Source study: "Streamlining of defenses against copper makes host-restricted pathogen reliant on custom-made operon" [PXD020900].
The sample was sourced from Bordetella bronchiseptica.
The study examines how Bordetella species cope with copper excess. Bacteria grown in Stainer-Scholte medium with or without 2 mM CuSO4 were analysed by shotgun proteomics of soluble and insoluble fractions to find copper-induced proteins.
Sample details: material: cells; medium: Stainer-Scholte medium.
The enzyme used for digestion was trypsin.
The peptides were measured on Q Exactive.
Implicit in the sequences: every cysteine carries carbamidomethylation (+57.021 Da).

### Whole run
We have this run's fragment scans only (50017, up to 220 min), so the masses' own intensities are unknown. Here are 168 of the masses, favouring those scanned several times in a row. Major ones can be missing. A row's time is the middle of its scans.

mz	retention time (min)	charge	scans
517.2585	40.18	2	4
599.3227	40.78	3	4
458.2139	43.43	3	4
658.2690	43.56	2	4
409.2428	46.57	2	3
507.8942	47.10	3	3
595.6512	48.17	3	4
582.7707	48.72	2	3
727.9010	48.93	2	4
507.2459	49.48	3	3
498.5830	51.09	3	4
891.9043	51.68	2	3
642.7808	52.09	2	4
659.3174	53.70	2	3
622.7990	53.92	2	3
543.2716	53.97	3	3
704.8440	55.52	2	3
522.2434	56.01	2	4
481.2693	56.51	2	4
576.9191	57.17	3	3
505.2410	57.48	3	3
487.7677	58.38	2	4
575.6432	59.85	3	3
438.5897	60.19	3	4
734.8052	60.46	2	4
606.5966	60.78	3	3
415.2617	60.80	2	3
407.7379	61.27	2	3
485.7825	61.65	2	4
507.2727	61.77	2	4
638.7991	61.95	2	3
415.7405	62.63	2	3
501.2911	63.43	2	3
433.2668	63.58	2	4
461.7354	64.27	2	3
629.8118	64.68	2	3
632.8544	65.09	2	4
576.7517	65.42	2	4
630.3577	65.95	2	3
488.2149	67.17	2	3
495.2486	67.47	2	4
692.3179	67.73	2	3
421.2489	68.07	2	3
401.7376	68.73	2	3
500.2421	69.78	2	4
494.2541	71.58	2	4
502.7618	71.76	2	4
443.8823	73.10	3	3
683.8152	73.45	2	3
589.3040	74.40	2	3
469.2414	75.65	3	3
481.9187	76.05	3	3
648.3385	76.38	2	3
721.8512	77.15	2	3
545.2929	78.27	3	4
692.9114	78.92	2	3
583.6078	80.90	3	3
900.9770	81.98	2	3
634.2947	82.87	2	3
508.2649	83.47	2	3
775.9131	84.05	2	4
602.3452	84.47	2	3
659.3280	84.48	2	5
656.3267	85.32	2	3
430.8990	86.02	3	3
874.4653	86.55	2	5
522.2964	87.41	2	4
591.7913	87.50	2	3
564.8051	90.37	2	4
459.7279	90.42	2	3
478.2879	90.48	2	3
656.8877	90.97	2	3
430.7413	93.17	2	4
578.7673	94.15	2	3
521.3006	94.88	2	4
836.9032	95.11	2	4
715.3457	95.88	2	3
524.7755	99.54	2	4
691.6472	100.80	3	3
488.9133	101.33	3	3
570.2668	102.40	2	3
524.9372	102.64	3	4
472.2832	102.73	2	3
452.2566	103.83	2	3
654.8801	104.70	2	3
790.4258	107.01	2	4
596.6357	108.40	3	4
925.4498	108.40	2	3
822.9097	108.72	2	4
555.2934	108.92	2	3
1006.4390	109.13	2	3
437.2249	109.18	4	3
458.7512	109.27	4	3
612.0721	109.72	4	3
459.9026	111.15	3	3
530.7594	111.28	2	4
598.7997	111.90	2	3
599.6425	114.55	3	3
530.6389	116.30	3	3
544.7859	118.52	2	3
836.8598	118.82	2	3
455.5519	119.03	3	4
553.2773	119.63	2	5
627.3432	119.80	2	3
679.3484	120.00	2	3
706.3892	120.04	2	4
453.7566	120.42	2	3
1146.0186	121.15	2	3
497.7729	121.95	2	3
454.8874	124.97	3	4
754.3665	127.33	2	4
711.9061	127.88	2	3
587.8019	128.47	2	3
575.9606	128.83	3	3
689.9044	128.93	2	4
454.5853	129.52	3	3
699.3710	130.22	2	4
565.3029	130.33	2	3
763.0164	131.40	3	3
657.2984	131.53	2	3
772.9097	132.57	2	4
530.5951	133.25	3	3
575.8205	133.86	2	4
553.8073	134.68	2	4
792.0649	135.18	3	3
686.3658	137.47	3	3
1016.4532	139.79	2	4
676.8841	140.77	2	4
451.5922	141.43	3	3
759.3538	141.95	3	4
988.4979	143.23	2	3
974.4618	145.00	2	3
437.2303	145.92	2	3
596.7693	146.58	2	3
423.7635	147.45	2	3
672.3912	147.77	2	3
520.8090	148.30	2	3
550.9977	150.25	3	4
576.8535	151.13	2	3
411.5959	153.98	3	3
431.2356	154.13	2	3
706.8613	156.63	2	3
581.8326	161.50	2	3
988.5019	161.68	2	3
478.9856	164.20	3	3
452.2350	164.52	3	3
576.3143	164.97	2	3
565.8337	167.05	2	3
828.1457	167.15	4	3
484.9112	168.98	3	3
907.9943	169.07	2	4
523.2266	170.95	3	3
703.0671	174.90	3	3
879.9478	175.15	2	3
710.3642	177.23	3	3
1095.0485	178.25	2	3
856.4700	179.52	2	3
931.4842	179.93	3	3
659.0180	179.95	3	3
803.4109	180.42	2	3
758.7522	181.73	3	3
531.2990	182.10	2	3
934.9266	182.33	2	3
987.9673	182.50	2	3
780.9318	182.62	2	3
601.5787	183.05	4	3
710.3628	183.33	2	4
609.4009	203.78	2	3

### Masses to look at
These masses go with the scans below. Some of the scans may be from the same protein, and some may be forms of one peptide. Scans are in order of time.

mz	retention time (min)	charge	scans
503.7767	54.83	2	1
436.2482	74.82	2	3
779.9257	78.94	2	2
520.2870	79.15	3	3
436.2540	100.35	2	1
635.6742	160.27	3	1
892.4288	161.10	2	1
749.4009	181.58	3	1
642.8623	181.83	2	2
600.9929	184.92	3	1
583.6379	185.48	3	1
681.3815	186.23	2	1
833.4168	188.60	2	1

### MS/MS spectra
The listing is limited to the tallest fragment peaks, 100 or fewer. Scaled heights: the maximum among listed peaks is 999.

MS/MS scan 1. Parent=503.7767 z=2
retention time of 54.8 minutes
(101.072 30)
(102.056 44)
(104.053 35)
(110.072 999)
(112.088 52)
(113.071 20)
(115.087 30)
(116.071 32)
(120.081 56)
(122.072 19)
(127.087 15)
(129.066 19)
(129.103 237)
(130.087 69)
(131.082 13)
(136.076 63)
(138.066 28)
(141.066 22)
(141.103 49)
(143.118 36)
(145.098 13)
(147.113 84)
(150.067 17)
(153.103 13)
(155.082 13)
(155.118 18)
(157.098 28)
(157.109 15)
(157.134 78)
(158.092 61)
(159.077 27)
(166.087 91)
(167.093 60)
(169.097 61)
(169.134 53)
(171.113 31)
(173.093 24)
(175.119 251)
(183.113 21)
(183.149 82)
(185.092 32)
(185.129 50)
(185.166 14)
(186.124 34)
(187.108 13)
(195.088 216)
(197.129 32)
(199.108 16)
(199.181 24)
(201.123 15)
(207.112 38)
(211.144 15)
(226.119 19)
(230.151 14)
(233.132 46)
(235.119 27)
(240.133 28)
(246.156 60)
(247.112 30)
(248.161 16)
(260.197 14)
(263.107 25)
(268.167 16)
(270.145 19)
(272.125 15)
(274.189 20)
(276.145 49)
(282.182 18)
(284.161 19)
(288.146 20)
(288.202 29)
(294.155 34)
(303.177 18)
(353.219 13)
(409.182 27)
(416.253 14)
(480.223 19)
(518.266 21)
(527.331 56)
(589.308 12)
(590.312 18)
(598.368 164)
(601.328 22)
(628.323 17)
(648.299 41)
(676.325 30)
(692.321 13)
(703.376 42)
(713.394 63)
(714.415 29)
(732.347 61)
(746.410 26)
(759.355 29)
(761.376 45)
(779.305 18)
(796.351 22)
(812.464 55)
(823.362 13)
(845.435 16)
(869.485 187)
Best match: HGVDAPALAR (confidence 99%)
Protein: Cytochrome p450 oxidoreductase (BB3721, A0A0H3LSE6)
Interpreted peaks: 110.072 immonium H, 112.088 immonium R-NH3, 129.103 int(GV-CO), 141.103 int(AP-CO), 157.098 int(GV), 157.109 y1-H2O, 157.134 int(AL-CO), 158.092 y1-NH3, 167.093 a2, 169.097 int(AP), 175.119 y1, 185.129 int(AL), 195.088 b2, 240.133 int(APA), 246.156 y2, 272.125 int(GVD), 276.145 b3-H2O, 282.182 int(PAL), 294.155 b3, 353.219 int(APAL), 409.182 b4, 480.223 b5, 527.331 y5, 598.368 y6, 713.394 y7, 812.464 y8, 869.485 y9

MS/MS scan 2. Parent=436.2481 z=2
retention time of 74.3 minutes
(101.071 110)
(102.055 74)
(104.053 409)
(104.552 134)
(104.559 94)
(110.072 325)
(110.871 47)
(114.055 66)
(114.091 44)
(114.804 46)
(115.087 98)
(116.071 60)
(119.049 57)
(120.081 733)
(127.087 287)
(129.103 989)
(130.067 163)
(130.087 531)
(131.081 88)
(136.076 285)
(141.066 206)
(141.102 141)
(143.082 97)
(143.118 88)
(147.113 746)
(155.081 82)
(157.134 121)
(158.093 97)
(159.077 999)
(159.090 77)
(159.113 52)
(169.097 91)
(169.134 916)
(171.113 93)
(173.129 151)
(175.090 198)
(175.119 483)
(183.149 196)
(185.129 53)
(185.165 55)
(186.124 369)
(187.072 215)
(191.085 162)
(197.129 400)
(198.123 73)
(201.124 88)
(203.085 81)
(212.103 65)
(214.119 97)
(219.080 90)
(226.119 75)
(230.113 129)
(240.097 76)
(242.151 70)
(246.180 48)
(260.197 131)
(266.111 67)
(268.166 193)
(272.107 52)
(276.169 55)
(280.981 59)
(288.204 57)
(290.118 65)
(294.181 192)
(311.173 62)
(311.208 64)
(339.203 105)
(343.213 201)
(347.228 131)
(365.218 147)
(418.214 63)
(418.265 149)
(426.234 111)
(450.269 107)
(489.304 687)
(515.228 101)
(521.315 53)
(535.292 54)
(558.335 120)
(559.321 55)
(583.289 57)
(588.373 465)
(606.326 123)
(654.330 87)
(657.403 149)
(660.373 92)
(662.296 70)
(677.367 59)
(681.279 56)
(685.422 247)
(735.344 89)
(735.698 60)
Best match: DAPVAASLK (confidence 99%)
Protein: ABC transporter, phosphonate, periplasmic substrate-binding protein (L490_2609, A0ABR4RD72)
Interpreted peaks: 129.103 y1-H2O, 130.087 y1-NH3, 147.113 y1, 159.077 a2, 187.072 b2, 201.124 y4-NH3^2, 212.103 int(AAS-H2O), 230.113 int(AAS), 242.151 int(VAA), 260.197 y2, 266.111 b3-H2O, 268.166 int(APV), 339.203 int(APVA), 343.213 y7^2, 347.228 y3, 418.265 y4, 426.234 int(PVAAS), 489.304 y5, 588.373 y6, 685.422 y7
Further peaks fit a co-eluting peptide: M(ox)AASMAFK/2 at m/z 436.70, with 219.080 b2, 290.118 b3, 294.181 y2, 365.218 y3, 583.289 y5, 654.330 y6

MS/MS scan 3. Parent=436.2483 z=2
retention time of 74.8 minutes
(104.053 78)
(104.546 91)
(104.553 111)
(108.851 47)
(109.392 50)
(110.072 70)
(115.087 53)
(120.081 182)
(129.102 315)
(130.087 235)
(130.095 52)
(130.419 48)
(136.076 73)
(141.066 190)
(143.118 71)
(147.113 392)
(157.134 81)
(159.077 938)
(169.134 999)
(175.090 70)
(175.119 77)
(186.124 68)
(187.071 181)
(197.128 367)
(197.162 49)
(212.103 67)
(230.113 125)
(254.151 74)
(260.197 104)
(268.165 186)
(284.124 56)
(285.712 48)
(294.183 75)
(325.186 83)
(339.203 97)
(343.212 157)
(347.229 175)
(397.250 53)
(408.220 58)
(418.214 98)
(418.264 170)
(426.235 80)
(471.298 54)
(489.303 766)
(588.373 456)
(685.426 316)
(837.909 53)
Same precursor as scan 2. Shared peaks include that scan's y1, y2, y3, y4, y5, y6, y7 and y7^2.
Best match: DAPVAASLK (confidence 99%)
Protein: ABC transporter, phosphonate, periplasmic substrate-binding protein (L490_2609, A0ABR4RD72)
Interpreted peaks: 129.102 y1-H2O, 130.087 y1-NH3, 147.113 y1, 159.077 a2, 169.134 int(PV-CO), 187.071 b2, 197.128 int(PV), 212.103 int(AAS-H2O), 230.113 int(AAS), 260.197 y2, 268.165 int(APV), 284.124 b3, 339.203 int(APVA), 343.212 y7^2, 347.229 y3, 418.264 y4, 426.235 int(PVAAS), 471.298 y5-H2O, 489.303 y5, 588.373 y6, 685.426 y7

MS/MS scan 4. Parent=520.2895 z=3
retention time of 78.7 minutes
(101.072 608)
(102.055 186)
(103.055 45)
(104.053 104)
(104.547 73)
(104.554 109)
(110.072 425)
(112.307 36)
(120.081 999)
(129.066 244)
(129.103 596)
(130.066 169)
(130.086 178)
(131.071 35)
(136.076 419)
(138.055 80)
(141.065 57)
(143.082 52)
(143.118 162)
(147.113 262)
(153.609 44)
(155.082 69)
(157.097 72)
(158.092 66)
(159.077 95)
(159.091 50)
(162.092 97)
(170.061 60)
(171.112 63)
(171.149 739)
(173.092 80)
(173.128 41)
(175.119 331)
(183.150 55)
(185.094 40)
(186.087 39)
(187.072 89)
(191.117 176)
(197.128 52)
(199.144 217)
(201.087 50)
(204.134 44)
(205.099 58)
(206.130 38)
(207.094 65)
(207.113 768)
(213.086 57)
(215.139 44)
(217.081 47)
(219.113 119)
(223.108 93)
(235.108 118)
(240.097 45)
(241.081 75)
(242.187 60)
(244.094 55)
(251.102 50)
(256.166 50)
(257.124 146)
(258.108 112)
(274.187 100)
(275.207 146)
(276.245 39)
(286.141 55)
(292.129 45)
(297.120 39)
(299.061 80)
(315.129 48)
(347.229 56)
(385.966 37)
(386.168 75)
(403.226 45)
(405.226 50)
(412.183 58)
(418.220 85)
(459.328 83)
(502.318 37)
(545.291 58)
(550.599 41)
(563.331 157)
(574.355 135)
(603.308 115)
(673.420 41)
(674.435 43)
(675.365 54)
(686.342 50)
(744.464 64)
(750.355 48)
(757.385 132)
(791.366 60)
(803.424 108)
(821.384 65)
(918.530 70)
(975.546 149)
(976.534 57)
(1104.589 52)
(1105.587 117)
Best match: VVGAQEGSSAVDAIKK (confidence 90%)
Protein: ABC transporter, phosphonate, periplasmic substrate-binding protein (L490_2609, A0ABR4RD72)
Interpreted peaks: 101.072 immonium Q, 102.055 immonium E, 129.103 y1-H2O, 130.086 y1-NH3, 147.113 y1, 171.149 a2, 199.144 b2, 256.166 b3, 275.207 y2, 459.328 y4, 574.355 y5, 673.420 y6, 744.464 y7, 918.530 y9, 975.546 y10, 1104.589 y11
Further peaks fit a co-eluting peptide: SFGADAAATVK/2 at m/z 519.27, with 235.108 b2, 292.129 b3, 347.229 y3, 675.365 y7, 803.424 y9

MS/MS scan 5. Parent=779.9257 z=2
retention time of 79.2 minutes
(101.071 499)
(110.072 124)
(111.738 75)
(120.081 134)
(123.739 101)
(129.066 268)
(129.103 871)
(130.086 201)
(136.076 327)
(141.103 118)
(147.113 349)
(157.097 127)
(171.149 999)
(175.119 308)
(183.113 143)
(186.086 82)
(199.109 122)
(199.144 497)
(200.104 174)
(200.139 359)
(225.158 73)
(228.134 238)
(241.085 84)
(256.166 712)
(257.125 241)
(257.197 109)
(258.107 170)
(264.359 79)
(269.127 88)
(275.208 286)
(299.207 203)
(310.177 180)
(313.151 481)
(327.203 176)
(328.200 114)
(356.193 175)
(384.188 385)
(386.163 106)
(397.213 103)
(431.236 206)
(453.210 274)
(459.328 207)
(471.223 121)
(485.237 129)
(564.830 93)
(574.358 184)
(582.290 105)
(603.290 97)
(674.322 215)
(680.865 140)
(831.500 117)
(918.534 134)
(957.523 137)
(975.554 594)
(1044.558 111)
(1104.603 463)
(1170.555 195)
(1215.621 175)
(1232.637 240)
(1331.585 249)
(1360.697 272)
The same neutral mass as scan 4, at another charge. Shared peaks include scan 4's b3, y1, y2, y4, y5, y9, y10 and y11.
Best match: VVGAQEGSSAVDAIKK (confidence 99%)
Protein: ABC transporter, phosphonate, periplasmic substrate-binding protein (L490_2609, A0ABR4RD72)
Interpreted peaks: 101.071 immonium Q, 129.066 int(GA), 129.103 y1-H2O, 130.086 y1-NH3, 147.113 y1, 157.097 int(VG), 171.149 a2, 199.144 b2, 200.104 int(AQ), 228.134 int(VGA), 256.166 b3, 257.125 int(GAQ), 257.197 y2-H2O, 258.107 int(QE), 275.208 y2, 299.207 a4, 327.203 b4, 356.193 int(VGAQ), 459.328 y4, 574.358 y5, 680.865 y14^2, 831.500 y8, 918.534 y9, 957.523 y10-H2O, 975.554 y10, 1104.603 y11, 1215.621 y12-NH3, 1232.637 y12, 1360.697 y14

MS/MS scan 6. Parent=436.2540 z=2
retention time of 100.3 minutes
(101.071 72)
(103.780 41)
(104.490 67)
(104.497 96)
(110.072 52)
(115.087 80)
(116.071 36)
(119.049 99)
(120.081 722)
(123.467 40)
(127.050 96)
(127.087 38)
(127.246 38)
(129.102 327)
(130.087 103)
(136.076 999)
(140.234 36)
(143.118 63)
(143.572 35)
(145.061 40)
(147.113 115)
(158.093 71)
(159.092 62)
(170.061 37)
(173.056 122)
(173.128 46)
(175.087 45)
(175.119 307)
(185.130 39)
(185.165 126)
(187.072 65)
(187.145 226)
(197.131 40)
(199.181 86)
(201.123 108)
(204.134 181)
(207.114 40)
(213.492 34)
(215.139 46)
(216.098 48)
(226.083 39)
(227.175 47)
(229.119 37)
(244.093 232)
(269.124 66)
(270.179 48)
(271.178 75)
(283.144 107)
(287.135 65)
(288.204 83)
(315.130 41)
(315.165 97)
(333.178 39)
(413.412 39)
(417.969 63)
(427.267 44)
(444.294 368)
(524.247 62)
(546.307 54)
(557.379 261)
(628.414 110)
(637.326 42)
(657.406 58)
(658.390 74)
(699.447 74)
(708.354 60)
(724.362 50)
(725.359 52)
Best match: GDAALGVLR (confidence 99%)
Protein: Cytochrome p450 oxidoreductase (BB3721, A0A0H3LSE6)
Interpreted peaks: 145.061 a2, 158.093 y1-NH3, 173.056 b2, 175.119 y1, 216.098 a3, 226.083 b3-H2O, 244.093 b3, 271.178 y2-NH3, 287.135 a4, 288.204 y2, 315.130 b4, 427.267 y4-NH3, 444.294 y4, 557.379 y5, 628.414 y6, 699.447 y7

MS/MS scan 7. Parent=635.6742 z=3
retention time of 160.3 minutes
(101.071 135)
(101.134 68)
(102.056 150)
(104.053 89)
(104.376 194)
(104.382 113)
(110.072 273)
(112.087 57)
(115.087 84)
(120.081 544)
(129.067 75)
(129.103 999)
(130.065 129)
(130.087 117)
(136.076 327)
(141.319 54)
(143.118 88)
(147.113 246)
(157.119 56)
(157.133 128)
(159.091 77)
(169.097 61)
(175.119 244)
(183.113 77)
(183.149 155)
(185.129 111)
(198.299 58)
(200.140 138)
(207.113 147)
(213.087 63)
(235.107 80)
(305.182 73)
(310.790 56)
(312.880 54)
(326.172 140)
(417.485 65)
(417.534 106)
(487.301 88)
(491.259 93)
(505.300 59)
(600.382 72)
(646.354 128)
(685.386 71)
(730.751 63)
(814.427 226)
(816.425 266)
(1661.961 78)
Best match: RLGMQVEFKPIDWSAK (confidence 90%)
Protein: ABC transporter, phosphonate, periplasmic substrate-binding protein (L490_2609, A0ABR4RD72)
Interpreted peaks: 101.071 immonium Q, 102.056 immonium E, 104.053 immonium M, 112.087 immonium R-NH3, 120.081 immonium F, 129.103 y1-H2O, 130.087 y1-NH3, 147.113 y1, 159.091 immonium W, 200.140 y2-H2O, 305.182 y3, 326.172 int(PID), 491.259 y4, 685.386 b6, 814.427 b7, 816.425 y7

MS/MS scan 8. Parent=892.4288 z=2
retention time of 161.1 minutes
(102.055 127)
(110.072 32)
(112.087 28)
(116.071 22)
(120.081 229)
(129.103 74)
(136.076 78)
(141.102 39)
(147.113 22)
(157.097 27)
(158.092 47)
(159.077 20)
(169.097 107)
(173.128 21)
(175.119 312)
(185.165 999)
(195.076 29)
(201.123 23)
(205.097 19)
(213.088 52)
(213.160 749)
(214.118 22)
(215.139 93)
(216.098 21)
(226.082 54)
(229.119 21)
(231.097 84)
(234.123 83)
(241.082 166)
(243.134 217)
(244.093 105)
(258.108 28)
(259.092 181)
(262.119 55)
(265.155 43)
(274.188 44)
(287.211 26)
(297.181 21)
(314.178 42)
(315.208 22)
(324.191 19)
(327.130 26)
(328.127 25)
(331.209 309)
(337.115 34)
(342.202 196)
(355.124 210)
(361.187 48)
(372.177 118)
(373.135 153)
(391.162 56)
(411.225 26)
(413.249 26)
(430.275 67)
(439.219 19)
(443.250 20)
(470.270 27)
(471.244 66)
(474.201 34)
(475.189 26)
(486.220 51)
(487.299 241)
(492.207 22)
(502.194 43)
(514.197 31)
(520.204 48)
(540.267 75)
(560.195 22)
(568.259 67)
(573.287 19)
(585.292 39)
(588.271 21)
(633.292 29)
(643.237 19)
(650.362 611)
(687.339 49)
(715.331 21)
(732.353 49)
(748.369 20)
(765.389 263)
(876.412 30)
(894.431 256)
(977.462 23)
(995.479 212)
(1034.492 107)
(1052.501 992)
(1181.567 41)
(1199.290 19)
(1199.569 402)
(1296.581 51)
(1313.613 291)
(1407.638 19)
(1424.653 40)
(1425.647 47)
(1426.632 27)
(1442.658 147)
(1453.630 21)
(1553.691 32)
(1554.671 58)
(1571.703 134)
Best match: VLEENFGTEDYGVGVR (confidence 99%)
Protein: ABC transporter, phosphonate, periplasmic substrate-binding protein (L490_2609, A0ABR4RD72)
Interpreted peaks: 102.055 immonium E, 112.087 immonium R-NH3, 120.081 immonium F, 129.103 int(GV-CO), 136.076 immonium Y, 157.097 int(GV), 158.092 y1-NH3, 159.077 int(GT), 175.119 y1, 185.165 a2, 205.097 int(FG), 213.088 int(TE-H2O), 213.160 b2, 214.118 int(GVG), 215.139 int(LE-CO), 216.098 int(EN-CO), 226.082 int(EN-H2O), 231.097 int(TE), 234.123 int(NF-CO), 241.082 int(EE-H2O), 243.134 int(LE), 244.093 int(EN), 259.092 int(EE), 262.119 int(NF), 274.188 y2, 324.191 b3-H2O, 331.209 y3, 342.202 b3, 355.124 int(EEN-H2O), 372.177 int(LEE), 373.135 int(EEN), 391.162 int(ENF), 413.249 y4-NH3, 430.275 y4, 443.250 a4, 470.270 y5-NH3, 471.244 b4, 486.220 int(LEEN), 487.299 y5, 520.204 int(EENF), 568.259 b5-NH3, 585.292 b5, 650.362 y6, 715.331 b6-NH3, 732.353 b6, 748.369 y7-NH3, 765.389 y7, 894.431 y8, 977.462 y9-H2O, 995.479 y9, 1034.492 y10-H2O, 1052.501 y10, 1181.567 y11-H2O, 1199.569 y11, 1296.581 y12-NH3, 1313.613 y12, 1424.653 y13-H2O, 1425.647 y13-H2O iso1, 1442.658 y13, 1553.691 y14-H2O, 1554.671 y14-NH3, 1571.703 y14

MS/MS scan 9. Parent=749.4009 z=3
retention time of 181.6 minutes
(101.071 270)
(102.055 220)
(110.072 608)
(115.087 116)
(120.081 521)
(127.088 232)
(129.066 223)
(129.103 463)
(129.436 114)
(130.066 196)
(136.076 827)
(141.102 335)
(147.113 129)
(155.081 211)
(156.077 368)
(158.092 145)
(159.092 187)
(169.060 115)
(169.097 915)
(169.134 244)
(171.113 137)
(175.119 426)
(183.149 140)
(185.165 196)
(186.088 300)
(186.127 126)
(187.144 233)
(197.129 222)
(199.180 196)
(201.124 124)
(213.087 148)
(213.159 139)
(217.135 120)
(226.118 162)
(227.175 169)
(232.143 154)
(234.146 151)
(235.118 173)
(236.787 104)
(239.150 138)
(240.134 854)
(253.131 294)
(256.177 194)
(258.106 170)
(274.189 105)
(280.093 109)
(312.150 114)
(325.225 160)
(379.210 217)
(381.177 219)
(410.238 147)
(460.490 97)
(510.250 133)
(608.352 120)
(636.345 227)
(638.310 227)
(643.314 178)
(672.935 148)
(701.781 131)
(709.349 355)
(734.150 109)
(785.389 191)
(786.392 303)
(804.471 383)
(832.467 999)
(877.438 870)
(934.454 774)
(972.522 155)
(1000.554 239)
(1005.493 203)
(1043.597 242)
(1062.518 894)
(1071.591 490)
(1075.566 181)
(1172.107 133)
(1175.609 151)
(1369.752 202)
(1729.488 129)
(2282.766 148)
Best match: VRPPGEPVPAALGAGPAAQMFGR (confidence 99%)
Protein: Cytochrome p450 oxidoreductase (BB3721, A0A0H3LSE6)
Interpreted peaks: 101.071 immonium Q, 102.055 immonium E, 120.081 immonium F, 158.092 y1-NH3, 175.119 y1, 186.088 int(GAG), 217.135 b4-NH3^2, 226.118 int(AGP), 232.143 y2, 239.150 b2-NH3, 240.134 int(PAA), 256.177 b2, 379.210 y3, 381.177 int(PPGE), 410.238 int(PAALG), 510.250 y4, 608.352 a6, 636.345 b6, 638.310 y5, 709.349 y6, 804.471 a8, 832.467 b8, 877.438 y8, 934.454 y9, 1000.554 b10, 1005.493 y10, 1043.597 a11, 1062.518 y11, 1071.591 b11, 1175.609 y12, 1369.752 b15

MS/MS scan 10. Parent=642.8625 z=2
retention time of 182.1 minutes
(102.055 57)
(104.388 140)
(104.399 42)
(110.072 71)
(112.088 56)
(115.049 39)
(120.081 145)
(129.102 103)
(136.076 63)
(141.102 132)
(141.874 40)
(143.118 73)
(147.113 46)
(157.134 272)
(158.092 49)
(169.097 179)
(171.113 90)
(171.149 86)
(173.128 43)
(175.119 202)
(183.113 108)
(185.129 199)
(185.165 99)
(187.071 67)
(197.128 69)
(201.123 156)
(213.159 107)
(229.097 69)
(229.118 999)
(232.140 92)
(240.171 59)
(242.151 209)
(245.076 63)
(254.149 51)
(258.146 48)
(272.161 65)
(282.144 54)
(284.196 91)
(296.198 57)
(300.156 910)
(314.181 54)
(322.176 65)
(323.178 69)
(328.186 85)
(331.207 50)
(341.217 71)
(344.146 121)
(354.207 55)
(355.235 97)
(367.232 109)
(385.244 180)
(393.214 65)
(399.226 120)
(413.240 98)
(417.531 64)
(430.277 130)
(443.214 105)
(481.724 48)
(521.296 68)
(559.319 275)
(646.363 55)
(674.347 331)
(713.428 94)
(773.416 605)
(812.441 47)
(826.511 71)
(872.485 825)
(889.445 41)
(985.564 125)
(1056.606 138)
Best match: LDAIVVDEVVGR (confidence 99%)
Protein: ABC transporter, phosphonate, periplasmic substrate-binding protein (L490_2609, A0ABR4RD72)
Interpreted peaks: 102.055 immonium E, 112.088 immonium R-NH3, 157.134 int(AI-CO), 158.092 y1-NH3, 175.119 y1, 185.129 int(AI), 185.165 int(IV-CO), 187.071 int(DA), 201.123 a2, 213.159 int(IV), 229.118 b2, 232.140 y2, 245.076 int(DE), 272.161 a3, 282.144 b3-H2O, 284.196 int(AIV), 300.156 b3, 314.181 y3-NH3, 328.186 int(EVV), 331.207 y3, 344.146 int(VDE), 385.244 a4, 399.226 int(DAIV), 413.240 b4, 430.277 y4, 443.214 int(VVDE), 559.319 y5, 674.347 y6, 773.416 y7, 872.485 y8, 985.564 y9, 1056.606 y10

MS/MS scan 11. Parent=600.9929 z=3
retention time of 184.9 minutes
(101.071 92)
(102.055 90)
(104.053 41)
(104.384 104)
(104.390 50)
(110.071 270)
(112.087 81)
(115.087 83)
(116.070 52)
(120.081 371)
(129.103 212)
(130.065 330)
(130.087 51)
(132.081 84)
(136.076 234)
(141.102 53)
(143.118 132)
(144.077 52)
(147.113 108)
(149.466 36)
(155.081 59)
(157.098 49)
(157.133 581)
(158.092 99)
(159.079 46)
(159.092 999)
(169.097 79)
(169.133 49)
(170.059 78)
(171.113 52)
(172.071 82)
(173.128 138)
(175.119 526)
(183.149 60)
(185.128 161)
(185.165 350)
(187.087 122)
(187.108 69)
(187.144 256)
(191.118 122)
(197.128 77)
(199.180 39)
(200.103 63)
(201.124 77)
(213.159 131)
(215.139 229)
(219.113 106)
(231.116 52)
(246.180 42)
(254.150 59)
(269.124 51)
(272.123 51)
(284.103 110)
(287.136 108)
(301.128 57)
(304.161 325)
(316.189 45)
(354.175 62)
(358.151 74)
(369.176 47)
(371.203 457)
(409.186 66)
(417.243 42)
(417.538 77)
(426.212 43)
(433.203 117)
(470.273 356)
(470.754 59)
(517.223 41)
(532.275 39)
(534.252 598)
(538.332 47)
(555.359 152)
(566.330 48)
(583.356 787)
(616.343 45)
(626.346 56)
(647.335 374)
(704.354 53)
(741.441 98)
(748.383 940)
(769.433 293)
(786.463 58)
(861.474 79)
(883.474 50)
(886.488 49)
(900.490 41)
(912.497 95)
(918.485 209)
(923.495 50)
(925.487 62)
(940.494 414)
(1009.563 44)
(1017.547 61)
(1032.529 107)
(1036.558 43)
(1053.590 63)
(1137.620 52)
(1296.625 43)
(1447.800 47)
Best match: RVDVLWNGLTITEER (confidence 99%)
Protein: ABC transporter, phosphonate, periplasmic substrate-binding protein (L490_2609, A0ABR4RD72)
Interpreted peaks: 102.055 immonium E, 112.087 immonium R-NH3, 120.081 b2-NH3^2, 143.118 int(GL-CO), 144.077 int(NG-CO), 158.092 y1-NH3, 159.092 immonium W, 171.113 int(GL), 172.071 int(NG), 175.119 y1, 185.165 int(VL-CO), 187.144 int(LT-CO), 197.128 int(LT-H2O), 213.159 int(VL), 215.139 int(LT), 287.136 y2-NH3, 301.128 int(WN), 304.161 y2, 316.189 int(TIT), 354.175 b3-NH3, 358.151 int(WNG), 371.203 b3, 433.203 y3, 470.273 b4, 470.754 b8^2, 517.223 y4-NH3, 534.252 y4, 555.359 a5, 566.330 b5-NH3, 583.356 b5, 647.335 y5, 741.441 a6, 748.383 y6, 769.433 b6, 861.474 y7, 883.474 b7, 918.485 y8, 940.494 b8, 1032.529 y9, 1036.558 b9-NH3, 1053.590 b9

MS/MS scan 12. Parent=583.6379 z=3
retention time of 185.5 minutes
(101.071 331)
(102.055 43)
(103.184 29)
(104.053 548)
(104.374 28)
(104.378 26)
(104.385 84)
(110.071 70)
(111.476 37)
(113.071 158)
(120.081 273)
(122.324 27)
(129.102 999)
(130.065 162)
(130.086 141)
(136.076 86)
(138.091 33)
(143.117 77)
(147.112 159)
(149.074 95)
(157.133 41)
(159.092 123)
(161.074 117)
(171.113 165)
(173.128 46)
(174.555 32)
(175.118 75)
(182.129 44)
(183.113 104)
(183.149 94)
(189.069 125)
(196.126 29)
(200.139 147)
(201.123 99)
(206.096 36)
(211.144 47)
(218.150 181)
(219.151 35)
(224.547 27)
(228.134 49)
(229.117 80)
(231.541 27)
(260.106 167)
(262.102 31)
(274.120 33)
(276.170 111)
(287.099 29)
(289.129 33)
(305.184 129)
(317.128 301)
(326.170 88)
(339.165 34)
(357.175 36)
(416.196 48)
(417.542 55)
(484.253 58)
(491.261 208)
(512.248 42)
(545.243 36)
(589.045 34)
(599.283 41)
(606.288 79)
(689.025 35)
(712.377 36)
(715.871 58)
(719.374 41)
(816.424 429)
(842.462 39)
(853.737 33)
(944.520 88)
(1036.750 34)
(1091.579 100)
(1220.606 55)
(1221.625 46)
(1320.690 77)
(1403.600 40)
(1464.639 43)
Relative to scan 7, this peptide measures about 156.11 Da lighter. Shared peaks include scan 7's y1, y3, y4 and y7.
Best match: LGMQVEFKPIDWSAK (confidence 99%)
Protein: ABC transporter, phosphonate, periplasmic substrate-binding protein (L490_2609, A0ABR4RD72)
Interpreted peaks: 101.071 immonium Q, 102.055 immonium E, 104.053 immonium M, 120.081 immonium F, 129.102 y1-H2O, 130.086 y1-NH3, 143.117 a2, 147.112 y1, 159.092 immonium W, 171.113 b2, 200.139 y2-H2O, 201.123 y2-NH3, 218.150 y2, 305.184 y3, 317.128 int(GMQ), 326.170 int(PID), 339.165 int(QVE-H2O), 357.175 int(QVE), 416.196 int(GMQV), 491.261 y4, 512.248 int(PIDW), 599.283 int(PIDWS), 606.288 y5, 715.871 y12-NH3^2, 719.374 y6, 816.424 y7, 944.520 y8, 1091.579 y9

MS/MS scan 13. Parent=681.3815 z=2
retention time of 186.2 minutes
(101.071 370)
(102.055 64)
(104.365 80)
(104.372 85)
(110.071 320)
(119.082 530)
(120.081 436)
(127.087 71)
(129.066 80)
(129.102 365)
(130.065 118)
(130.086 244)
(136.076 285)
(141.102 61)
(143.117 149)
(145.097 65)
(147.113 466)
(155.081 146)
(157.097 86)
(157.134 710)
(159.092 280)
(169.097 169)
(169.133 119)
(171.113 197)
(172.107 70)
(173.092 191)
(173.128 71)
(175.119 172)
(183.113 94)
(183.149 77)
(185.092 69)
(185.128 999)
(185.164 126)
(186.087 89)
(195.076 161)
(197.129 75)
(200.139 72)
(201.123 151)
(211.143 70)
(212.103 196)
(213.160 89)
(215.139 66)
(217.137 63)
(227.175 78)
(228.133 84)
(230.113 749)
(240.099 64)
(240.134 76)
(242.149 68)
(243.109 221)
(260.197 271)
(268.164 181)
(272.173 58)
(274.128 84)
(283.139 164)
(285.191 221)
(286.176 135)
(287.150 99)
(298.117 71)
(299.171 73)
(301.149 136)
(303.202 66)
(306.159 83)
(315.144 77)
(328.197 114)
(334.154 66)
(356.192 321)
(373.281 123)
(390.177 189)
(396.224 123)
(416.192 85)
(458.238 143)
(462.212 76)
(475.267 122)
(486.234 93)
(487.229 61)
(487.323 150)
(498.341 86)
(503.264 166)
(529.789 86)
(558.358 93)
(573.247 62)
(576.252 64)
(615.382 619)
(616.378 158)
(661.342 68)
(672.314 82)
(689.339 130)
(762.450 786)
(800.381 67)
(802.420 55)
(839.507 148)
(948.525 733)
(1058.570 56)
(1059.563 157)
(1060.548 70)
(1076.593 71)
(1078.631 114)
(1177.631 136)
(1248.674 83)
Best match: IATQWFGANIIK (confidence 99%)
Protein: ABC transporter, phosphonate, periplasmic substrate-binding protein (L490_2609, A0ABR4RD72)
Interpreted peaks: 101.071 immonium Q, 120.081 immonium F, 129.102 y1-H2O, 130.086 y1-NH3, 147.113 y1, 157.134 a2, 159.092 immonium W, 185.128 b2, 243.109 int(GAN), 260.197 y2, 268.164 b3-H2O, 283.139 int(ATQ-H2O), 286.176 b3, 299.171 int(ANI), 301.149 int(ATQ), 356.192 int(GANI), 373.281 y3, 390.177 int(FGAN), 396.224 b4-H2O, 416.192 int(TQW), 462.212 int(QWF), 487.229 int(ATQW), 487.323 y4, 558.358 y5, 615.382 y6, 762.450 y7, 948.525 y8, 1059.563 y9-NH3, 1076.593 y9, 1177.631 y10, 1248.674 y11

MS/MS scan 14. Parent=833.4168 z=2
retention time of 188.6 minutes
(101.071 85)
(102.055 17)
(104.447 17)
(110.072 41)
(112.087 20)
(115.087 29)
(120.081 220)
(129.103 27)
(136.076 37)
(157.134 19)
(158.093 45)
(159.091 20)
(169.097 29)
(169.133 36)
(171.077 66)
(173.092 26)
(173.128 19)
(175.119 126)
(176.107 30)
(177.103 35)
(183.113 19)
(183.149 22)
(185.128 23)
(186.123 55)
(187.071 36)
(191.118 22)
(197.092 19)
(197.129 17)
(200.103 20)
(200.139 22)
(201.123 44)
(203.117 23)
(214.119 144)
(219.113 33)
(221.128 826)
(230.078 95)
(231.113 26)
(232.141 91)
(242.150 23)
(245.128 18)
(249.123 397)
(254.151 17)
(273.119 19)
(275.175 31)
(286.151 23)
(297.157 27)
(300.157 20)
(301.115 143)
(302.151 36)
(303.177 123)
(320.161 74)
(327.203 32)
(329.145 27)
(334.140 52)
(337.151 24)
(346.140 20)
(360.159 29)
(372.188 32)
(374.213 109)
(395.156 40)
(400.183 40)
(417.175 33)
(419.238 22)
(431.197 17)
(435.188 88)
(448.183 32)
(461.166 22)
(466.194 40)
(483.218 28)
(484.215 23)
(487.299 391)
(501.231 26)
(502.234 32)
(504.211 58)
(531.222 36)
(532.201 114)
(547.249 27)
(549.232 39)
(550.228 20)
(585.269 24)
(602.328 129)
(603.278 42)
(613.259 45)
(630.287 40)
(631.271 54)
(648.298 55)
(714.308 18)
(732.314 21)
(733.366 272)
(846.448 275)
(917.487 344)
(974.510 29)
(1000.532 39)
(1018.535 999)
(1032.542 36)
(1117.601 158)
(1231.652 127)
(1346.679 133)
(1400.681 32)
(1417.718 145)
Best match: TFADNVTALMDLAAGR (confidence 99%)
Protein: ABC transporter, phosphonate, periplasmic substrate-binding protein (L490_2609, A0ABR4RD72)
Interpreted peaks: 112.087 immonium R-NH3, 120.081 immonium F, 157.134 int(AL-CO), 158.093 y1-NH3, 173.092 int(TA), 173.128 int(VT-CO), 175.119 y1, 183.113 int(VT-H2O), 185.128 int(AL), 186.123 int(NV-CO), 187.071 int(AD), 191.118 int(FA-CO), 200.103 int(AAG), 201.123 int(VT), 214.119 int(NV), 219.113 int(FA), 221.128 a2, 230.078 int(DN), 231.113 b2-H2O, 232.141 y2, 249.123 b2, 286.151 y3-NH3, 300.157 int(DLA), 301.115 int(ADN), 302.151 b3-H2O, 303.177 y3, 320.161 b3, 329.145 int(DNV), 334.140 int(FAD), 360.159 int(LMD), 374.213 y4, 400.183 int(ADNV), 417.175 b4-H2O, 431.197 int(ALMD), 435.188 b4, 448.183 int(FADN), 487.299 y5, 531.222 b5-H2O, 532.201 b5-NH3, 549.232 b5, 602.328 y6, 630.287 b6-H2O, 631.271 b6-NH3, 648.298 b6, 732.314 b7-NH3, 733.366 y7, 846.448 y8, 917.487 y9, 1000.532 y10-H2O, 1018.535 y10, 1117.601 y11, 1231.652 y12, 1346.679 y13, 1400.681 y14-NH3, 1417.718 y14

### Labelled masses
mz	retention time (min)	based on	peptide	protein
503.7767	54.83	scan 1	HGVDAPALAR	Cytochrome p450 oxidoreductase (A0A0H3LSE6)
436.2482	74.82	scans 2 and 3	DAPVAASLK	ABC transporter, phosphonate, periplasmic substrate-binding protein (A0ABR4RD72)
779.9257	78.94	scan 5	VVGAQEGSSAVDAIKK	ABC transporter, phosphonate, periplasmic substrate-binding protein (A0ABR4RD72)
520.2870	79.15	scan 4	VVGAQEGSSAVDAIKK	ABC transporter, phosphonate, periplasmic substrate-binding protein (A0ABR4RD72)
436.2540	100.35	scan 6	GDAALGVLR	Cytochrome p450 oxidoreductase (A0A0H3LSE6)
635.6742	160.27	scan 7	RLGMQVEFKPIDWSAK	ABC transporter, phosphonate, periplasmic substrate-binding protein (A0ABR4RD72)
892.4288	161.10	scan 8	VLEENFGTEDYGVGVR	ABC transporter, phosphonate, periplasmic substrate-binding protein (A0ABR4RD72)
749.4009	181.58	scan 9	VRPPGEPVPAALGAGPAAQMFGR	Cytochrome p450 oxidoreductase (A0A0H3LSE6)
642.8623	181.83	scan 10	LDAIVVDEVVGR	ABC transporter, phosphonate, periplasmic substrate-binding protein (A0ABR4RD72)
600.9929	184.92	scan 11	RVDVLWNGLTITEER	ABC transporter, phosphonate, periplasmic substrate-binding protein (A0ABR4RD72)
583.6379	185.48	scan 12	LGMQVEFKPIDWSAK	ABC transporter, phosphonate, periplasmic substrate-binding protein (A0ABR4RD72)
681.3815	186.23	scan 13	IATQWFGANIIK	ABC transporter, phosphonate, periplasmic substrate-binding protein (A0ABR4RD72)
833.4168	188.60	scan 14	TFADNVTALMDLAAGR	ABC transporter, phosphonate, periplasmic substrate-binding protein (A0ABR4RD72)

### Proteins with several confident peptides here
- Scans 1, 6 and 9: 3 peptides of Cytochrome p450 oxidoreductase (BB3721, A0A0H3LSE6). These scans cover residues 69-91, 204-212 and 353-362 of its 385 residues.
- Scans 2, 3, 4, 5, 7, 8, 10, 11, 12, 13 and 14: 9 peptides of ABC transporter, phosphonate, periplasmic substrate-binding protein (L490_2609, A0ABR4RD72). These scans cover residues 72-87, 95-109, 144-168, 172-199, 211-226 and 252-263 of its 263 residues.